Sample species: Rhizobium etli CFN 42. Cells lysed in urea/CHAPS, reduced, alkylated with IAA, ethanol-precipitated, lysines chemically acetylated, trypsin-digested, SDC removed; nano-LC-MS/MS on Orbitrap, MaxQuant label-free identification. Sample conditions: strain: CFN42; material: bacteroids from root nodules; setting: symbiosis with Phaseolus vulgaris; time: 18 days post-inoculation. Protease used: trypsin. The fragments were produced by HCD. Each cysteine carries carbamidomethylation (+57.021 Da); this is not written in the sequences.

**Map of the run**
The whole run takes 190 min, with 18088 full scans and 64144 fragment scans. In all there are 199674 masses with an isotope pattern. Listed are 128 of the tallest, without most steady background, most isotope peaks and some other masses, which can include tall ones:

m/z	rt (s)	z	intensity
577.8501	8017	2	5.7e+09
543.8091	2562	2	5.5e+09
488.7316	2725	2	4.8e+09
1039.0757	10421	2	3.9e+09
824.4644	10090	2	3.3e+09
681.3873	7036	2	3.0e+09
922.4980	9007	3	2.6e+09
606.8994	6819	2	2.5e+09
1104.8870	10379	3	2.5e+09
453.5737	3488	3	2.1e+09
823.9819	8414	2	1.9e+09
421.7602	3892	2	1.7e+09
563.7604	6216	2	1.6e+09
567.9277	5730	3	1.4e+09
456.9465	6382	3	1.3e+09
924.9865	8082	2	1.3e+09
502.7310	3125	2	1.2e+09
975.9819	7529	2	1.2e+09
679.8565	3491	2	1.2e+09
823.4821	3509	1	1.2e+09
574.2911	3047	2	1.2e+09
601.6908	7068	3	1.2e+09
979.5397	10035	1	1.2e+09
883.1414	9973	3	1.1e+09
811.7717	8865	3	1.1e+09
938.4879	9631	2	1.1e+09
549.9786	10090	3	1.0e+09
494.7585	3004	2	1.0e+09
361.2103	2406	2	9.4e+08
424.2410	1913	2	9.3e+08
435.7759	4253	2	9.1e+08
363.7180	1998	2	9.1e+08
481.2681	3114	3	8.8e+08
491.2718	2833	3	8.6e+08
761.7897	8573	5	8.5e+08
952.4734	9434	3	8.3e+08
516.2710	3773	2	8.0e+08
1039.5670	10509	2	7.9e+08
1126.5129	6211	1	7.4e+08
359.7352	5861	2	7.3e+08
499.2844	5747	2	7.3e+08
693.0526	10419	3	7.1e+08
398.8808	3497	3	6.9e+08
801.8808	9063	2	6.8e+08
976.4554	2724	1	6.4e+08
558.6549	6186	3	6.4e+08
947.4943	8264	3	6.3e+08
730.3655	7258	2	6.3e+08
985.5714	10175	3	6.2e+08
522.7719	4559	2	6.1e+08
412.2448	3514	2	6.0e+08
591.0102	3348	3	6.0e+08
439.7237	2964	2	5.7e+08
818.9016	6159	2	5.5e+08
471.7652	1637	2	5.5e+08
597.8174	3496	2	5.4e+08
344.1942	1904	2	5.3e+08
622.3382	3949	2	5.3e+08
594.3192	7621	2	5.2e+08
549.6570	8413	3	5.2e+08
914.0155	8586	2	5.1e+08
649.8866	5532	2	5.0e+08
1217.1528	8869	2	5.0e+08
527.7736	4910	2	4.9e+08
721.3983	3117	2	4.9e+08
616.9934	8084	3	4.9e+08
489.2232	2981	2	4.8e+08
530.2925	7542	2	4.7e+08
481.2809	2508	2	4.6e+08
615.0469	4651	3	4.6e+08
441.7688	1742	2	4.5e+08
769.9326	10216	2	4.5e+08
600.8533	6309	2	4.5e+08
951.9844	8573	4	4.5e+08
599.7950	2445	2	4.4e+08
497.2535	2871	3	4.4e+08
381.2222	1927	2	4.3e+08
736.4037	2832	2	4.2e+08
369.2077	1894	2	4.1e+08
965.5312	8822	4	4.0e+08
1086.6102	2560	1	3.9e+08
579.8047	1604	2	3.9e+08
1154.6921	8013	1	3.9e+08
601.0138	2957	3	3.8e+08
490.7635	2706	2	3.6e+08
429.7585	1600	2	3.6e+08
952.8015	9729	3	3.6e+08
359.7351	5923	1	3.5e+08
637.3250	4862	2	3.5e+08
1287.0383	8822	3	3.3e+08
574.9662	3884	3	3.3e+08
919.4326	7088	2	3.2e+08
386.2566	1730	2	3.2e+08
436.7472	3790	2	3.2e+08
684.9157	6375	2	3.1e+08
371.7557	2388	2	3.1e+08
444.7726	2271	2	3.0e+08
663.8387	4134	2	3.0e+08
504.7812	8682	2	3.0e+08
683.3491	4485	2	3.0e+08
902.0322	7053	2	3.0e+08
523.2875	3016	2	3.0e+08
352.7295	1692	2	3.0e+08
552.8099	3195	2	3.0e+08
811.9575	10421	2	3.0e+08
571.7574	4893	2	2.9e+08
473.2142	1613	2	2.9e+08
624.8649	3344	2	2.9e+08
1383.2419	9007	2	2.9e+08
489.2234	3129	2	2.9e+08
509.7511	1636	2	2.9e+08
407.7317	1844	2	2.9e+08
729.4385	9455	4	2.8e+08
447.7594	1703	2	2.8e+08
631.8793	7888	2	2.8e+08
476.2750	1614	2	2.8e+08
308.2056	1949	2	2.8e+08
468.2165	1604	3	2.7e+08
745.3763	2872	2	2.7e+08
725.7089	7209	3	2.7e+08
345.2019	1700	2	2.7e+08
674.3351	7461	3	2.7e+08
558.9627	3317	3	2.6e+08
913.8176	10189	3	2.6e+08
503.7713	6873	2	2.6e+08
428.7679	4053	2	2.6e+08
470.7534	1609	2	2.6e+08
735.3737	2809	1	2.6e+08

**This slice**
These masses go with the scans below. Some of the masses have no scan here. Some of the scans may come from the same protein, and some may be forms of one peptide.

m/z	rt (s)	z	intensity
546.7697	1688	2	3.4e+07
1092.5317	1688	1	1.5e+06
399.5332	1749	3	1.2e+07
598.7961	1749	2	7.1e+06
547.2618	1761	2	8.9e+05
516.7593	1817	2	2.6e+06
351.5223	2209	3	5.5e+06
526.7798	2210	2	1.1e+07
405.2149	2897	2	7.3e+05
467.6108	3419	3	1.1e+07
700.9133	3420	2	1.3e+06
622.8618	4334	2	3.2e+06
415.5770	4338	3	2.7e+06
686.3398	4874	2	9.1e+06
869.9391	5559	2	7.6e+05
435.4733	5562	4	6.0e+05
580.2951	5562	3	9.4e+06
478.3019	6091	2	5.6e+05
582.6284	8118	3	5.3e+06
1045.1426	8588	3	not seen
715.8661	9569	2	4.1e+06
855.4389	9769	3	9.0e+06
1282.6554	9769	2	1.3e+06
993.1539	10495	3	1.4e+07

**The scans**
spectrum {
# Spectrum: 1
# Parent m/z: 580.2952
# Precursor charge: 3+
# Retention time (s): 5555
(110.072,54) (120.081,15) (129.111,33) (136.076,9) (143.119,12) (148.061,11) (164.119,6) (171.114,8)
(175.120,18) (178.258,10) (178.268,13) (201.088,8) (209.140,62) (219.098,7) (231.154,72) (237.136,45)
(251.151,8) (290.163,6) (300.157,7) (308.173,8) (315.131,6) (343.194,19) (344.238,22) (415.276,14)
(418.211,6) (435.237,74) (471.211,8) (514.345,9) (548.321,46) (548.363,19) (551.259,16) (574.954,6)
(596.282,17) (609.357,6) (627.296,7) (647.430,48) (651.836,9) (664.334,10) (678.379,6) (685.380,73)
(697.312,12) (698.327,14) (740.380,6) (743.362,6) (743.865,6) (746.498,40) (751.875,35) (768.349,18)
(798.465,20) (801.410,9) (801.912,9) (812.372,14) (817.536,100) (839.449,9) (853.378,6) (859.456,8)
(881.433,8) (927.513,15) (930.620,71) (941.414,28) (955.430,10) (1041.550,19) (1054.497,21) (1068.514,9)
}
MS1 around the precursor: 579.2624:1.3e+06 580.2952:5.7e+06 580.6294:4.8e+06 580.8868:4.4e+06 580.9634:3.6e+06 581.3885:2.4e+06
What each peak is: 175.120 is y1 +R, 435.237 is y3 +PY, 548.321 is y4 +L, 685.380 is y5 +H, 343.194 is y5 2+, 798.465 is y6 +I, 927.513 is y7 +E, 1041.550 is y8 +N, 651.836 is y10 2+ +NF, 751.875 is y12 2+ +AE, 801.410 is y13 2+ +V, 237.136 is b2 +HV, 308.173 is b3 +A, 551.259 is b5 +EN, 698.327 is b6 +F, 812.372 is b7 +N, 941.414 is b8 +E, 471.211 is b8 2+, 1054.497 is b9 +I, 596.282 is b10 2+ +H, 418.211 is y3-NH3, 743.362 is y12-NH3 2+, 290.163 is b3-H2O, 209.140 is a2, 143.119 is int(VA-CO), 171.114 is int(VA), 201.088 is int(AE), 251.151 is int(IH), 300.157 is int(VAE), 315.131 is int(AEN), 110.072 is immonium H, 120.081 is immonium F, 136.076 is immonium Y, 743.865 is y12-NH3 2+ isotope, 801.912 is y13 2+ isotope
Ranking:
* HVAENFNEIHLPYR (confident)
Protein: Histidine--tRNA ligase (hisS, Q2KC04)

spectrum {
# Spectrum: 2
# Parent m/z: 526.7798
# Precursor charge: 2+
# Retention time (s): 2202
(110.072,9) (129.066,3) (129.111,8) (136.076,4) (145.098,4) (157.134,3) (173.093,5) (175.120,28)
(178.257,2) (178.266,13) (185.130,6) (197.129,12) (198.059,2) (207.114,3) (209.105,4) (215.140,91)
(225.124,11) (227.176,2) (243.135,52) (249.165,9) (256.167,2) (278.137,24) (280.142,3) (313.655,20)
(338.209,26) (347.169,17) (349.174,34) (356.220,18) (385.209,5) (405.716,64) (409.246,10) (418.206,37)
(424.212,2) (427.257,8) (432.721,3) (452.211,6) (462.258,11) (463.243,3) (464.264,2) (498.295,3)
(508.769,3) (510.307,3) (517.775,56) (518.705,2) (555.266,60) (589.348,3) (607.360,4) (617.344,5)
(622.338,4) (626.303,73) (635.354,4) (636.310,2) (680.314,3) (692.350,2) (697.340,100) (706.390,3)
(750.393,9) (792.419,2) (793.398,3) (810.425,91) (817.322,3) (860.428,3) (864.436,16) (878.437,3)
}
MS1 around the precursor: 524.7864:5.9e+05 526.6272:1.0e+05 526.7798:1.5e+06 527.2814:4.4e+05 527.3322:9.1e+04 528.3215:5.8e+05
What each peak is: 175.120 is y1 +R, 347.169 is y3 +GD, 418.206 is y4 +A, 555.266 is y5 +H, 278.137 is y5 2+, 626.303 is y6 +A, 313.655 is y6 2+, 697.340 is y7 +A, 349.174 is y7 2+, 810.425 is y8 +L, 405.716 is y8 2+, 462.258 is y9 2+ +I, 243.135 is b2 +EI, 356.220 is b3 +L, 427.257 is b4 +A, 498.295 is b5 +A, 635.354 is b6 +H, 706.390 is b7 +A, 878.437 is b9 +GD, 680.314 is y7-NH3, 792.419 is y8-H2O, 793.398 is y8-NH3, 225.124 is b2-H2O, 338.209 is b3-H2O, 409.246 is b4-H2O, 617.344 is b6-H2O, 860.428 is b9-H2O, 215.140 is a2, 607.360 is a6, 517.775 is parent-H2O 2+, 129.066 is int(AG), 157.134 is int(LA-CO), 185.130 is int(LA), 209.105 is int(AH), 227.176 is int(IL), 256.167 is int(LAA), 280.142 is int(AAH), 110.072 is immonium H
Ranking:
* EILAAHAGDR (confident)
Protein: Histidine--tRNA ligase (hisS, Q2KC04)

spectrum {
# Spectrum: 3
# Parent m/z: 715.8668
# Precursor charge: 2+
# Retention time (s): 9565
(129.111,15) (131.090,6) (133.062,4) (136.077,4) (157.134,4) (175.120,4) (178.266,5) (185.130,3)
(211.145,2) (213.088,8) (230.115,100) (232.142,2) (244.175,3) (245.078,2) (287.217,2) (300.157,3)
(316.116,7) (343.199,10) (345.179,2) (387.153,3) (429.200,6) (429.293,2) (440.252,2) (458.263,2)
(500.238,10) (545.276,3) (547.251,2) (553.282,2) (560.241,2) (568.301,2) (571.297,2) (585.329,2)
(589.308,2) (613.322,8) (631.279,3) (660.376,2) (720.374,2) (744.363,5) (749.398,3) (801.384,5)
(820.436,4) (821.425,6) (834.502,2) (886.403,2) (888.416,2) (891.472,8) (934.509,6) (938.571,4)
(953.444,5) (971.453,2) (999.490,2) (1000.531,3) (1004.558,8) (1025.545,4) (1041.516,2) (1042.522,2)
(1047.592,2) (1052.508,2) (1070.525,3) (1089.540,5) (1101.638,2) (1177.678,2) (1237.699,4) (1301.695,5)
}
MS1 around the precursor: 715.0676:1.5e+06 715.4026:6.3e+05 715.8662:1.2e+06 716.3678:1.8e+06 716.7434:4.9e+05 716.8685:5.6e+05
What each peak is: 133.062 is y1 +N, 230.115 is y2 +P, 343.199 is y3 +L, 185.130 is b2 +AI, 300.157 is b3 +D, 429.200 is b4 +E, 500.238 is b5 +A, 613.322 is b6 +L, 744.363 is b7 +M, 801.384 is b8 +G, 888.416 is b9 +S, 213.088 is y2-NH3, 971.453 is b10-H2O, 1070.525 is b11-H2O, 157.134 is a2, 585.329 is a6, 211.145 is int(LP), 245.078 is int(DE), 316.116 is int(DEA), 345.179 is int(GSTV)
Ranking:
* AIDEALMGSTVLPN (confident)
Protein: Glutamate synthase small subunit protein (gltD, Q2K4B5)

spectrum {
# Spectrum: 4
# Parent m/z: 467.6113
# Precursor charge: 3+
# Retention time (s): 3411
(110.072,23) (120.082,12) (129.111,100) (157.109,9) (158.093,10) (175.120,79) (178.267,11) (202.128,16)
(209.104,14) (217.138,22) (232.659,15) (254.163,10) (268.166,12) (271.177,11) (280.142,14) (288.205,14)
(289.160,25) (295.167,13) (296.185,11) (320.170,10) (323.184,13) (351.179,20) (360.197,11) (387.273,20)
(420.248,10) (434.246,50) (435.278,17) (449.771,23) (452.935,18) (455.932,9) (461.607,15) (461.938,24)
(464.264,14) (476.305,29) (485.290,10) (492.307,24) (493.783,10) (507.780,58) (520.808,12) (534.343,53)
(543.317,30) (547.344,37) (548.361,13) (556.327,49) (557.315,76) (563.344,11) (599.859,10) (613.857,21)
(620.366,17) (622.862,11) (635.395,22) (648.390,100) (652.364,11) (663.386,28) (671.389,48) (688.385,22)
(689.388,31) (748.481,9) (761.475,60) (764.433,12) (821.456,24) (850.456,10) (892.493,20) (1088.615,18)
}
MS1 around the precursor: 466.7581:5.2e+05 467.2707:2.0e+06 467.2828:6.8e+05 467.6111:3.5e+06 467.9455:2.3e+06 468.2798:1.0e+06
What each peak is: 175.120 is y1 +R, 288.205 is y2 +I, 387.273 is y3 +V, 534.343 is y4 +F, 663.386 is y5 +E, 764.433 is y6 +T, 821.456 is y7 +G, 892.493 is y8 +A, 1088.615 is y10 +PV, 622.862 is y11 2+ +R, 157.109 is b2 2+ +RR, 434.246 is b8 2+, 507.780 is b9 2+ +F, 557.315 is b10 2+ +V, 613.857 is b11 2+ +I, 158.093 is y1-NH3, 271.177 is y2-NH3, 296.185 is b2-NH3, 492.307 is b4-NH3, 563.344 is b5-NH3, 620.366 is b6-NH3, 850.456 is b8-NH3, 461.607 is parent-H2O 3+, 461.938 is parent-NH3 3+, 254.163 is int(RP), 268.166 is int(PVA), 120.082 is immonium F
Ranking:
* RRPVAGTEFVIR (confident)
Protein: Glutamate synthase small subunit protein (gltD, Q2K4B5)

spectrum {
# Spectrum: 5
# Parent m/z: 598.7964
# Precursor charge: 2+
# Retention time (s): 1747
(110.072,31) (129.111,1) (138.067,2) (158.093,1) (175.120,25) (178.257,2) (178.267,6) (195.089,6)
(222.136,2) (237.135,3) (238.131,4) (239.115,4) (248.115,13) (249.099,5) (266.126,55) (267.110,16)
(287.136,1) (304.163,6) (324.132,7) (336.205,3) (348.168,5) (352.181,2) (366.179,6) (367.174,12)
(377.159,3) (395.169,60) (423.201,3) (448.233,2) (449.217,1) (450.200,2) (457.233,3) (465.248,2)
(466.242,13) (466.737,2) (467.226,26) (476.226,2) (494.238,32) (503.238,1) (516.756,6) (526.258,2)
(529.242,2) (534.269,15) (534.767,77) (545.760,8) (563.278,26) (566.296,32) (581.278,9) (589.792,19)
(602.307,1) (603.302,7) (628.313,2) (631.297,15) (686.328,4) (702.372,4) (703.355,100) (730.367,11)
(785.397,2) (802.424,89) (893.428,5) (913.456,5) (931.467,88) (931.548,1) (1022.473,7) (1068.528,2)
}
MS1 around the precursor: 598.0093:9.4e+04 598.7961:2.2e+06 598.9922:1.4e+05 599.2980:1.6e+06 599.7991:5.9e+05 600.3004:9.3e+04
What each peak is: 175.120 is y1 +R, 304.163 is y2 +E, 467.226 is y3 +Y, 566.296 is y4 +V, 703.355 is y5 +H, 352.181 is y5 2+, 802.424 is y6 +V, 931.467 is y7 +E, 466.242 is y7 2+, 1068.528 is y8 +H, 534.767 is y8 2+, 563.278 is y9 2+ +G, 266.126 is b3 +AGH, 395.169 is b4 +E, 494.238 is b5 +V, 631.297 is b6 +H, 730.367 is b7 +V, 893.428 is b8 +Y, 1022.473 is b9 +E, 158.093 is y1-NH3, 287.136 is y2-NH3, 449.217 is y3-H2O, 450.200 is y3-NH3, 686.328 is y5-NH3, 785.397 is y6-NH3, 913.456 is y7-H2O, 457.233 is y7-H2O 2+, 526.258 is y8-NH3 2+, 248.115 is b3-H2O, 377.159 is b4-H2O, 476.226 is b5-H2O, 238.131 is a3, 367.174 is a4, 603.302 is a6, 702.372 is a7, 589.792 is parent-H2O 2+, 195.089 is int(GH), 237.135 is int(VH), 239.115 is int(HE-CO), 249.099 is int(HE-H2O), 267.110 is int(HE), 324.132 is int(GHE), 336.205 is int(VHV), 348.168 is int(HEV-H2O), 366.179 is int(HEV), 423.201 is int(GHEV), 465.248 is int(EVHV), 503.238 is int(HEVH), 529.242 is int(HVYE), 110.072 is immonium H
Ranking:
* AGHEVHVYER (confident)
Protein: Glutamate synthase small subunit protein (gltD, Q2K4B5)

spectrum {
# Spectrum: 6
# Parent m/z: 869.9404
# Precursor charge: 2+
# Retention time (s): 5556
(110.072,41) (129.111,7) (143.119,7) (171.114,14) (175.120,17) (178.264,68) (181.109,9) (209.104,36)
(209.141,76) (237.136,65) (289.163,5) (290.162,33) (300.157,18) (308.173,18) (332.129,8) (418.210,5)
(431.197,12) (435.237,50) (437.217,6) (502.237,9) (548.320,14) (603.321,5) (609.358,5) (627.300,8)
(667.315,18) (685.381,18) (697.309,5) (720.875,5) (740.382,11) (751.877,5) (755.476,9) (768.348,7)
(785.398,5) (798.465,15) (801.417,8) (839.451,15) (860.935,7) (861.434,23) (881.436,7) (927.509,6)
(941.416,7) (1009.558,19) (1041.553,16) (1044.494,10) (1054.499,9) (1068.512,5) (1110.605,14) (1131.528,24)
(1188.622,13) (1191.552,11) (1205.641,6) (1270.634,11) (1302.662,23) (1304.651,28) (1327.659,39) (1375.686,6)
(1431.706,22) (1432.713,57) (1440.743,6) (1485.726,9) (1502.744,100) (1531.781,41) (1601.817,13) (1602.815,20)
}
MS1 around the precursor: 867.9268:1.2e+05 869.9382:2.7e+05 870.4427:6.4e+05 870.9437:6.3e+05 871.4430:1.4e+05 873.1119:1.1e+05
Same neutral mass as scan 1, at another charge and at about the same time. Shared peaks include scan 1's y3, y4, y5, y6, y7, y8, y12 2+ and y13 2+.
What each peak is: 175.120 is y1 +R, 435.237 is y3 +PY, 548.320 is y4 +L, 685.381 is y5 +H, 798.465 is y6 +I, 927.509 is y7 +E, 1041.553 is y8 +N, 1188.622 is y9 +F, 1302.662 is y10 +N, 1431.706 is y11 +E, 1502.744 is y12 +A, 751.877 is y12 2+, 1601.817 is y13 +V, 801.417 is y13 2+, 237.136 is b2 +HV, 308.173 is b3 +A, 437.217 is b4 +E, 941.416 is b8, 1054.499 is b9 +I, 1191.552 is b10 +H, 1304.651 is b11 +L, 418.210 is y3-NH3, 1485.726 is y12-NH3, 290.162 is b3-H2O, 209.141 is a2, 860.935 is parent-H2O 2+, 861.434 is parent-NH3 2+, 110.072 is immonium H, 1602.815 is y13 isotope
Ranking:
* HVAENFNEIHLPYR (confident)
Protein: Histidine--tRNA ligase (hisS, Q2KC04)
Probable second peptide in the scan: AVEIGCTGIVLSNHGGR, 2+, precursor 870.45. Ions: 171.114 is b2, 289.163 is y3, 300.157 is b3, 627.300 is y6, 740.382 is y7, 839.451 is y8, 1009.558 is y10, 1110.605 is y11, 1270.634 is y12, 1327.659 is y13, 1440.743 is y14

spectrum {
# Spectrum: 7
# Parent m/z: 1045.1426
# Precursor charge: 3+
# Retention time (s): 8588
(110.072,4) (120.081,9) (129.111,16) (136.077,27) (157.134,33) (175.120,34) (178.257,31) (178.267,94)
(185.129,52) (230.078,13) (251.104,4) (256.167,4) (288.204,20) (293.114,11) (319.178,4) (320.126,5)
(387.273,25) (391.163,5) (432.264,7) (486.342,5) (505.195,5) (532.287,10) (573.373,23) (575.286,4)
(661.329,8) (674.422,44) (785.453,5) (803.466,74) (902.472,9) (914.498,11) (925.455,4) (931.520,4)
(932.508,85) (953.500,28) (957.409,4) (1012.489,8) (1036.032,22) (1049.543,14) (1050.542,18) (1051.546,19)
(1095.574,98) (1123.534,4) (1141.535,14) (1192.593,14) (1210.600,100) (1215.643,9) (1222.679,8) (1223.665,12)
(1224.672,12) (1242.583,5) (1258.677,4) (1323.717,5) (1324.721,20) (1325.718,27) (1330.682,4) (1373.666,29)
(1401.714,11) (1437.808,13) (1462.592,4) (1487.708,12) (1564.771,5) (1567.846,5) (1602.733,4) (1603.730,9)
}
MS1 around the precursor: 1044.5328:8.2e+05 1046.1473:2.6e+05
What each peak is: no assignments
Ranking: unknown
Several fragments fit a peptide of similar m/z: LAAGFDVNHSETSSNDNYDYEETSVVLR, 3+, precursor 1044.81. Ions: 175.120 is y1, 185.129 is b2, 256.167 is b3, 288.204 is y2, 387.273 is y3, 486.342 is y4, 573.373 is y5, 575.286 is b6, 674.422 is y6, 803.466 is y7, 925.455 is b9, 932.508 is y8, 1012.489 is b10, 1095.574 is y9, 1141.535 is b11, 1210.600 is y10, 1242.583 is b12, 1373.666 is y11, 1487.708 is y12, 1602.733 is y13

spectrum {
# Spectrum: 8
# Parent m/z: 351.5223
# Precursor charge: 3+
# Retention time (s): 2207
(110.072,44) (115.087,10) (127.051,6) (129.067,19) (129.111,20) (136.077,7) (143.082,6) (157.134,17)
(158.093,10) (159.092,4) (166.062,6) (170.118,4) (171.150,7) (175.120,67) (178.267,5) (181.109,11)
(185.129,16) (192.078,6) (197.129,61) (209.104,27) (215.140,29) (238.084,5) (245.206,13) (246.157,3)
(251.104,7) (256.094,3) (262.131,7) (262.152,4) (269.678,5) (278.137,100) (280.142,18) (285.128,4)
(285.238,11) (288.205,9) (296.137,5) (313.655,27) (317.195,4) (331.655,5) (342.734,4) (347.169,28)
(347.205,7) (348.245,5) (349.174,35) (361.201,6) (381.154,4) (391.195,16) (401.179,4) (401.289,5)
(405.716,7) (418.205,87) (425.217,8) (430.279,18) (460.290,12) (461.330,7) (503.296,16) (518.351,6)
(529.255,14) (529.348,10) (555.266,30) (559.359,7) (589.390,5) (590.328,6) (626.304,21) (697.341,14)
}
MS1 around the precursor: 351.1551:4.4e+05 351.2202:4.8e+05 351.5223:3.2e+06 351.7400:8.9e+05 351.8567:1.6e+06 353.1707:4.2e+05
The same neutral mass as scan 2, in a different charge state and at about the same time. Recurring here: that scan's y4, y5, y5 2+, y6, y6 2+, y7, y7 2+ and y8 2+.
What each peak is: 175.120 is y1 +R, 347.169 is y3 +GD, 418.205 is y4 +A, 555.266 is y5 +H, 278.137 is y5 2+, 626.304 is y6 +A, 313.655 is y6 2+, 697.341 is y7 +A, 349.174 is y7 2+, 405.716 is y8 2+ +L, 158.093 is y1-NH3, 401.179 is y4-NH3, 215.140 is a2, 115.087 is int(AA-CO), 129.067 is int(AG), 143.082 is int(AA), 157.134 is int(LA-CO), 181.109 is int(AH-CO), 185.129 is int(LA), 209.104 is int(AH), 280.142 is int(AAH), 381.154 is int(HAGD), 110.072 is immonium H
Ranking:
* EILAAHAGDR (confident)
Protein: Histidine--tRNA ligase (hisS, Q2KC04)

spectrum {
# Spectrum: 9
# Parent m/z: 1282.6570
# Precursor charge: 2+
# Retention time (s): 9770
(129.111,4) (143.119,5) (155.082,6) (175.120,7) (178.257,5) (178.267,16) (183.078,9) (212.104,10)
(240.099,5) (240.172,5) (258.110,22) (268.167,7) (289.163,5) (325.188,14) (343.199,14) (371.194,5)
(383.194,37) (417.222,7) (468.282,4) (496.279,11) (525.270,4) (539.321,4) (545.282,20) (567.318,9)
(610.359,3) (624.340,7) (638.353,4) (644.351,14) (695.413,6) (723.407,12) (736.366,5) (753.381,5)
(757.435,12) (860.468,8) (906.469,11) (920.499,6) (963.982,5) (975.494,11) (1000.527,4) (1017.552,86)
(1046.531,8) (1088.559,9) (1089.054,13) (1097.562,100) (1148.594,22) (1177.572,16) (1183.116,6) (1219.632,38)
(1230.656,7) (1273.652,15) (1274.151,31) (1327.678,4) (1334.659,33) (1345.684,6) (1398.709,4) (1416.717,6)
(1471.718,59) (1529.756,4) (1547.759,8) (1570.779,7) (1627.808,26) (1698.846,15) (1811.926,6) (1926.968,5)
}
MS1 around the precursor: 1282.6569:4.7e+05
What each peak is: 175.120 is y1 +R, 289.163 is y2 +N, 417.222 is y3 +Q, 545.282 is y4 +Q, 644.351 is y5 +V, 757.435 is y6 +L, 920.499 is y7 +Y, 1017.552 is y8 +P, 1148.594 is y9 +M, 1219.632 is y10 +A, 1334.659 is y11 +D, 1471.718 is y12 +H, 736.366 is y12 2+, 1570.779 is y13 +V, 1627.808 is y14 +G, 1698.846 is y15 +A, 1811.926 is y16 +L, 906.469 is y16 2+, 1926.968 is y17 +D, 963.982 is y17 2+, 1097.562 is y20 2+ +PGI, 258.110 is b3 +EAG, 371.194 is b4 +I, 525.270 is b6 +PG, 638.353 is b7 +I, 753.381 is b8 +D, 1230.656 is b13, 1345.684 is b14 +D, 1416.717 is b15 +A, 1547.759 is b16 +M, 1000.527 is y8-NH3, 1088.559 is y20-H2O 2+, 1089.054 is y20-NH3 2+, 183.078 is b2-H2O, 240.099 is b3-H2O, 1327.678 is b14-H2O, 1398.709 is b15-H2O, 1529.756 is b16-H2O, 343.199 is a4, 610.359 is a7, 1273.652 is parent-H2O 2+, 1274.151 is parent-NH3 2+, 155.082 is int(PG), 268.167 is int(GIP), 325.188 is int(GIPG), 383.194 is int(PGID), 496.279 is int(PGIDL), 567.318 is int(PGIDLA)
Ranking:
* EAGIPGIDLAGVHDAMPYLVQQNR (confident)
Protein: Glutamate synthase small subunit protein (gltD, Q2K4B5)

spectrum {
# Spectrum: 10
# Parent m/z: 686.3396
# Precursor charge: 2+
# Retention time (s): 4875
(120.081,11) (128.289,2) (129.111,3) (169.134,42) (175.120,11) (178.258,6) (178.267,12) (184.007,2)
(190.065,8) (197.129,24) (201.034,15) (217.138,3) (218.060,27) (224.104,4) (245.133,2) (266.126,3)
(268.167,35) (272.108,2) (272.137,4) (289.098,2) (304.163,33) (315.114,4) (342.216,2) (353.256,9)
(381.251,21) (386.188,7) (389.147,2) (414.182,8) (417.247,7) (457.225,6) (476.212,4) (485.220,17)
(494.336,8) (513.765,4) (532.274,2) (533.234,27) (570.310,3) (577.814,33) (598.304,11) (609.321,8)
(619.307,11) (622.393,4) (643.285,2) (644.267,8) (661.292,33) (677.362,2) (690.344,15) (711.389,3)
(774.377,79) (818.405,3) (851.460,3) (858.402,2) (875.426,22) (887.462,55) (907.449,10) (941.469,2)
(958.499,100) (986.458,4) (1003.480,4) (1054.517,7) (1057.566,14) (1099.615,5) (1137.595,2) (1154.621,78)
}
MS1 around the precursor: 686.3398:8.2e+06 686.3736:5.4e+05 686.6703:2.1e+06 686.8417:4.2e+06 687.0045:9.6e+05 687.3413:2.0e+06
What each peak is: 175.120 is y1 +R, 304.163 is y2 +E, 476.212 is y4 +GD, 533.234 is y5 +G, 661.292 is y6 +Q, 774.377 is y7 +I, 887.462 is y8 +I, 958.499 is y9 +A, 1057.566 is y10 +V, 1154.621 is y11 +P, 577.814 is y11 2+, 218.060 is b2 +GC, 315.114 is b3 +P, 414.182 is b4 +V, 485.220 is b5 +A, 598.304 is b6 +I, 711.389 is b7 +I, 643.285 is y6-H2O, 644.267 is y6-NH3, 941.469 is y9-NH3, 1137.595 is y11-NH3, 190.065 is a2, 386.188 is a4, 457.225 is a5, 570.310 is a6, 169.134 is int(PV-CO), 197.129 is int(PV), 268.167 is int(PVA), 381.251 is int(PVAI), 494.336 is int(PVAII), 622.393 is int(PVAIIQ)
Ranking:
* GCPVAIIQGGDER (confident)
Protein: Histidine--tRNA ligase (hisS, Q2KC04)

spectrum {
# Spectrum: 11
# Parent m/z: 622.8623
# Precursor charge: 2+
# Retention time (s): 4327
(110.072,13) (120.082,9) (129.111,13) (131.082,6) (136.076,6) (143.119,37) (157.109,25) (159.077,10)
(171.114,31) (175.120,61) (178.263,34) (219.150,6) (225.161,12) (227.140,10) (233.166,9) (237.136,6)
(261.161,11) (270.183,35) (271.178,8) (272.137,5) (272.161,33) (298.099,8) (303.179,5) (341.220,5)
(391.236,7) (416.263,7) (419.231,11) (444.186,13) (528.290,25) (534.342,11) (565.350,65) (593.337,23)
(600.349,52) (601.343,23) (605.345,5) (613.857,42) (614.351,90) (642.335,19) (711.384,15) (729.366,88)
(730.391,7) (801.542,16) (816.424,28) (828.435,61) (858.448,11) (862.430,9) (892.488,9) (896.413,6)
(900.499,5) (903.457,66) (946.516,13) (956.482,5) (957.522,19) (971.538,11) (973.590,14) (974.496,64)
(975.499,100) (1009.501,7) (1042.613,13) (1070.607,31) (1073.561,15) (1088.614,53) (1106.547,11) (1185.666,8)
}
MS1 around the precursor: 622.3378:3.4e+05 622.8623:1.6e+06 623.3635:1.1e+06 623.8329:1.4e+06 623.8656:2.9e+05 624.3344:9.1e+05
Compared with scan 4, the neutral mass is about 156.10 Da lighter. The peaks in common include that scan's y1, y4, y8 and y10.
What each peak is: 175.120 is y1 +R, 534.342 is y4 +FVI, 892.488 is y8, 1088.614 is y10 +PV, 711.384 is b7, 858.448 is b8 +F, 957.522 is b9 +V, 1070.607 is b10 +I, 157.109 is y1-H2O, 271.178 is y2-NH3, 237.136 is b2-NH3, 129.111 is a1, 1042.613 is a10, 613.857 is parent-H2O 2+, 614.351 is parent-NH3 2+, 120.082 is immonium F
Ranking:
* RPVAGTEFVIR (confident)
Protein: Glutamate synthase small subunit protein (gltD, Q2K4B5)
Probable second peptide in the scan: SALFVSNPQQR, 2+, precursor 623.83. Ions: 159.077 is b2, 272.161 is b3, 303.179 is y2, 419.231 is b4, 528.290 is y4, 642.335 is y5, 729.366 is y6, 816.424 is b8, 828.435 is y7, 975.499 is y8

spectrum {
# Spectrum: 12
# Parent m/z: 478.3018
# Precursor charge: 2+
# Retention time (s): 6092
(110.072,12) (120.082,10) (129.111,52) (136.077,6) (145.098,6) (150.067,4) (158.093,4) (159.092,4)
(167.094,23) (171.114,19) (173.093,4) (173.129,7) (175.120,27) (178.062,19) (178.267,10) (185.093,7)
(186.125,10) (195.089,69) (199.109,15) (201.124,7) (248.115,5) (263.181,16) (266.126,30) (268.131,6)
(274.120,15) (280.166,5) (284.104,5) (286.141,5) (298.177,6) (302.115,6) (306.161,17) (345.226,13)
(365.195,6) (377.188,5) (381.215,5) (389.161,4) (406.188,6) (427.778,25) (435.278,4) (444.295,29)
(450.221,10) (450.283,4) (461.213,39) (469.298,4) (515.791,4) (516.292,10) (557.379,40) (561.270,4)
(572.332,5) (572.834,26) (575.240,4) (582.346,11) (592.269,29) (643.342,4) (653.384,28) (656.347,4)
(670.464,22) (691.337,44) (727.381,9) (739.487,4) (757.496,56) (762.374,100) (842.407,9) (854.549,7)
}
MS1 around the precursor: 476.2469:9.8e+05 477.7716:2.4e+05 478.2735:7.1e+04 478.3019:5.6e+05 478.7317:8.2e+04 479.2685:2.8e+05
What each peak is: 175.120 is y1 +R, 345.226 is y3 +AV, 444.295 is y4 +V, 557.379 is y5 +L, 670.464 is y6 +L, 757.496 is y7 +S, 854.549 is y8 +P, 427.778 is y8 2+, 199.109 is b2 +TP, 286.141 is b3 +S, 158.093 is y1-NH3, 739.487 is y7-H2O, 268.131 is b3-H2O, 381.215 is b4-H2O, 171.114 is a2, 469.298 is parent-H2O 2+, 280.166 is int(PSL-H2O), 298.177 is int(PSL)
Ranking:
* TPSLLVAVR (confident)
Protein: 4-alpha-glucanotransferase (malQ, Q2JZ34)

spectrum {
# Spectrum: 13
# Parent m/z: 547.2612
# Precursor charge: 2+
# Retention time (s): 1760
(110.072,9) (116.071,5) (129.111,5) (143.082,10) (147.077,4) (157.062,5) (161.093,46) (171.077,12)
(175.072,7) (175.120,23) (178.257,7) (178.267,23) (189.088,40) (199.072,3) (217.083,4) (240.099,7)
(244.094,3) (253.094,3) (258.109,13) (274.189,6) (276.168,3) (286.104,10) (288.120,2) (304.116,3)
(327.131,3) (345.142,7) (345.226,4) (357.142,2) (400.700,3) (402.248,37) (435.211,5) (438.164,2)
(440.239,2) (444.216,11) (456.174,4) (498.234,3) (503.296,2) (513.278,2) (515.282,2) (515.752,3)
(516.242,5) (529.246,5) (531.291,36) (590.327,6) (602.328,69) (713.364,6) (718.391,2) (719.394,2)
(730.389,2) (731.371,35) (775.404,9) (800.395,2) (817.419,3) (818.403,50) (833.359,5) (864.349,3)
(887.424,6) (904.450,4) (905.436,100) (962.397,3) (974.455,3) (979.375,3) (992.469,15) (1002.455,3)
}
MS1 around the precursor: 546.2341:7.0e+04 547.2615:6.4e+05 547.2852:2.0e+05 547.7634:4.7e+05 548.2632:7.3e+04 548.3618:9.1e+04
What each peak is: 175.120 is y1 +R, 274.189 is y2 +V, 345.226 is y3 +A, 402.248 is y4 +G, 531.291 is y5 +E, 602.328 is y6 +A, 731.371 is y7 +Q[Deamidated], 818.403 is y8 +S, 905.436 is y9 +S, 992.469 is y10 +S, 189.088 is b2 +TS, 513.278 is y5-H2O, 713.364 is y7-H2O, 800.395 is y8-H2O, 400.700 is y8-H2O 2+, 887.424 is y9-H2O, 444.216 is y9-H2O 2+, 974.455 is y10-H2O, 171.077 is b2-H2O, 258.109 is b3-H2O, 345.142 is b4-H2O, 161.093 is a2, 147.077 is int(SS-CO), 157.062 is int(SS-H2O), 175.072 is int(SS), 199.072 is int(SQ[Deamidated]-H2O), 217.083 is int(SQ[Deamidated]), 286.104 is int(SSQ[Deamidated]-H2O), 288.120 is int(SQ[Deamidated]A), 304.116 is int(SSQ[Deamidated])
Ranking:
* TSSSQ[Deamidated]AEGAVR (confident)
Protein: Glutamate synthase small subunit protein (gltD, Q2K4B5)

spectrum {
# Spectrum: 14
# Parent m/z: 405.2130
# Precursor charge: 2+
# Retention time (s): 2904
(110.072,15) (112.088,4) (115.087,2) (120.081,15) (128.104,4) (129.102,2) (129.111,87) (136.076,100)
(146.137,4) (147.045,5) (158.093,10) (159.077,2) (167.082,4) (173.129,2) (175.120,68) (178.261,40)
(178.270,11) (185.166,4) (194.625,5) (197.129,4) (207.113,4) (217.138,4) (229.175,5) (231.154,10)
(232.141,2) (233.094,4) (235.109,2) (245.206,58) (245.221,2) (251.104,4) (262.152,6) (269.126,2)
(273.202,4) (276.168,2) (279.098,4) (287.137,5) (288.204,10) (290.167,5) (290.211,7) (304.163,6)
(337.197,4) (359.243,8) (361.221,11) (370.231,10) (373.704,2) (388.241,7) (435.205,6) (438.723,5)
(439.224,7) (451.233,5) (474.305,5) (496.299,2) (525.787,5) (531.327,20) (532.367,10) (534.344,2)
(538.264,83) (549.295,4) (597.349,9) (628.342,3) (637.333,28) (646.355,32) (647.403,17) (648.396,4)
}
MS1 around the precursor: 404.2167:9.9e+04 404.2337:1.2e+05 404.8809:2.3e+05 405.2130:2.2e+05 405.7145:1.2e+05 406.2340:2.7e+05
What each peak is: 175.120 is y1 +R, 262.152 is y2 +S, 361.221 is y3 +V, 474.305 is y4 +L, 531.327 is y5 +G, 646.355 is y6 +D, 279.098 is b2 +YD, 158.093 is y1-NH3, 628.342 is y6-H2O, 251.104 is a2, 112.088 is immonium R-NH3, 136.076 is immonium Y
Ranking:
* YDGLVSR (confident)
Protein: Histidine--tRNA ligase (hisS, Q2KC04)

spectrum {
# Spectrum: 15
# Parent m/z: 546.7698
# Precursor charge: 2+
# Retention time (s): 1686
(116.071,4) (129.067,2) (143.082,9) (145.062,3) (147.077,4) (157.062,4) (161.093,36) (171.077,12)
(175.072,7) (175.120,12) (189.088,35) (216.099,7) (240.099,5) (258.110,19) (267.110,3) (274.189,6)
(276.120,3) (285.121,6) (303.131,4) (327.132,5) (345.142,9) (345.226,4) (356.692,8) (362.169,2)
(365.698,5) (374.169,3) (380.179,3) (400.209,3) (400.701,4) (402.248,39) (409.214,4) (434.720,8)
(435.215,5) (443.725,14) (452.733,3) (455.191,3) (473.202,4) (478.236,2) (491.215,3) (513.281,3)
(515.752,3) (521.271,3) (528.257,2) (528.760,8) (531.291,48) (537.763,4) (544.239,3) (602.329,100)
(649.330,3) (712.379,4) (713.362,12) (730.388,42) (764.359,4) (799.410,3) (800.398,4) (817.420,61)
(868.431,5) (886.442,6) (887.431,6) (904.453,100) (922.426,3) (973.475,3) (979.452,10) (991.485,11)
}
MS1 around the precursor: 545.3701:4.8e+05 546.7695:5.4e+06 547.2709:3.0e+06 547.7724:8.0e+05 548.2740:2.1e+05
Compared with scan 13, this peptide measures about 0.98 Da lighter. Shared peaks include that scan's b2, y1, y2, y3, y4, y5 and y6. Moved by the same mass: that scan's y7 to 730.388, y8 to 817.420, y9 to 904.453, y10 to 991.485.
What each peak is: 175.120 is y1 +R, 274.189 is y2 +V, 345.226 is y3 +A, 402.248 is y4 +G, 531.291 is y5 +E, 602.329 is y6 +A, 730.388 is y7 +Q, 365.698 is y7 2+, 817.420 is y8 +S, 409.214 is y8 2+, 904.453 is y9 +S, 452.733 is y9 2+, 991.485 is y10 +S, 189.088 is b2 +TS, 276.120 is b3 +S, 491.215 is b5 +SQ, 513.281 is y5-H2O, 712.379 is y7-H2O, 713.362 is y7-NH3, 356.692 is y7-H2O 2+, 799.410 is y8-H2O, 800.398 is y8-NH3, 400.209 is y8-H2O 2+, 400.701 is y8-NH3 2+, 886.442 is y9-H2O, 887.431 is y9-NH3, 443.725 is y9-H2O 2+, 973.475 is y10-H2O, 171.077 is b2-H2O, 258.110 is b3-H2O, 345.142 is b4-H2O, 473.202 is b5-H2O, 544.239 is b6-H2O, 161.093 is a2, 537.763 is parent-H2O 2+, 129.067 is int(GA), 147.077 is int(SS-CO), 157.062 is int(SS-H2O), 175.072 is int(SS), 216.099 is int(SQ), 285.121 is int(SSQ-H2O), 303.131 is int(SSQ), 374.169 is int(SSQA)
Ranking:
* TSSSQAEGAVR (confident)
Protein: Glutamate synthase small subunit protein (gltD, Q2K4B5)

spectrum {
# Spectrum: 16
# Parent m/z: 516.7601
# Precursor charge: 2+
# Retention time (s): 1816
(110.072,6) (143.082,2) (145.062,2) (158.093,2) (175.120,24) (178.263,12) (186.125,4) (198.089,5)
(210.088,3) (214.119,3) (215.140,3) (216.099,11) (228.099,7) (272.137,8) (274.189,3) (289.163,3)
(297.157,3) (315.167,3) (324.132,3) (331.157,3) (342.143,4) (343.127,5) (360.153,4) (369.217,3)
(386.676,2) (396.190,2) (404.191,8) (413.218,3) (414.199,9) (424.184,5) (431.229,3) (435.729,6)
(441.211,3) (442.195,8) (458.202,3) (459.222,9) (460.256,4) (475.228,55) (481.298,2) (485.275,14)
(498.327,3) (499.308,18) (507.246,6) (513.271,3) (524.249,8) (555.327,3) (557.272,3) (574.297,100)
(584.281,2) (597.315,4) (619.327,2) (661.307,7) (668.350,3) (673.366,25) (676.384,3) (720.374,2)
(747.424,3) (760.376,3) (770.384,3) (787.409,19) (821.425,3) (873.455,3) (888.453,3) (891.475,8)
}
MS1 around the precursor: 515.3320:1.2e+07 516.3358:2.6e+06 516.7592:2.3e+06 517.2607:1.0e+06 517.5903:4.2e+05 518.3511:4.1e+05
What each peak is: 175.120 is y1 +R, 404.191 is y3 +ND, 475.228 is y4 +A, 574.297 is y5 +V, 673.366 is y6 +V, 787.409 is y7 +N, 888.453 is y8 +T, 145.062 is b2 +GS, 360.153 is b4 +TN, 459.222 is b5 +V, 158.093 is y1-NH3, 272.137 is y2-H2O, 458.202 is y4-NH3, 557.272 is y5-NH3, 770.384 is y7-NH3, 435.729 is y8-H2O 2+, 228.099 is b3-H2O, 342.143 is b4-H2O, 343.127 is b4-NH3, 441.211 is b5-H2O, 442.195 is b5-NH3, 431.229 is a5, 186.125 is int(NV-CO), 198.089 is int(TN-H2O), 214.119 is int(NV), 216.099 is int(TN), 297.157 is int(TNV-H2O), 315.167 is int(TNV)
Ranking:
* GSTNVVANDR (confident)
Protein: Glutamate synthase small subunit protein (gltD, Q2K4B5)

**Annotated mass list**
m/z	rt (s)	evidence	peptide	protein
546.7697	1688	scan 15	TSSSQAEGAVR	gltD
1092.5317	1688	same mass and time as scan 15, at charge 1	TSSSQAEGAVR	gltD
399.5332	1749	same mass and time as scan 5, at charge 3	AGHEVHVYER	gltD
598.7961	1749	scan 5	AGHEVHVYER	gltD
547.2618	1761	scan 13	TSSSQ[Deamidated]AEGAVR	gltD
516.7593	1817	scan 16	GSTNVVANDR	gltD
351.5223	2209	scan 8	EILAAHAGDR	hisS
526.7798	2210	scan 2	EILAAHAGDR	hisS
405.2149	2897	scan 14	YDGLVSR	hisS
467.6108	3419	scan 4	RRPVAGTEFVIR	gltD
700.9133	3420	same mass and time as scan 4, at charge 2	RRPVAGTEFVIR	gltD
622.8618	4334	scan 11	RPVAGTEFVIR	gltD
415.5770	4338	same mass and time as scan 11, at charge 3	RPVAGTEFVIR	gltD
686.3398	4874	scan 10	GCPVAIIQGGDER	hisS
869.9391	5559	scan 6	HVAENFNEIHLPYR	hisS
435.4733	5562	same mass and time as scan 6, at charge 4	HVAENFNEIHLPYR	hisS
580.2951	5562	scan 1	HVAENFNEIHLPYR	hisS
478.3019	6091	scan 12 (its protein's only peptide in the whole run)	TPSLLVAVR	malQ (rests on one peptide)
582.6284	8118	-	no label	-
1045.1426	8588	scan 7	no label	-
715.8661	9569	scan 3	AIDEALMGSTVLPN	gltD
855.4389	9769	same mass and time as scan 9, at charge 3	EAGIPGIDLAGVHDAMPYLVQQNR	gltD
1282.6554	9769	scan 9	EAGIPGIDLAGVHDAMPYLVQQNR	gltD
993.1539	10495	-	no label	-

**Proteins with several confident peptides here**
- Scans 1, 2, 6, 8, 10 and 14: 4 peptides of Histidine--tRNA ligase (hisS, Q2KC04). These scans cover residues 143-156, 384-390, 477-489 and 536-545 of its 552 residues.
- Scans 3, 4, 5, 9, 11, 13, 15 and 16: 7 peptides of Glutamate synthase small subunit protein (gltD, Q2K4B5). These scans cover residues 167-176, 245-268, 344-354, 382-393, 427-436 and 471-484 of its 484 residues.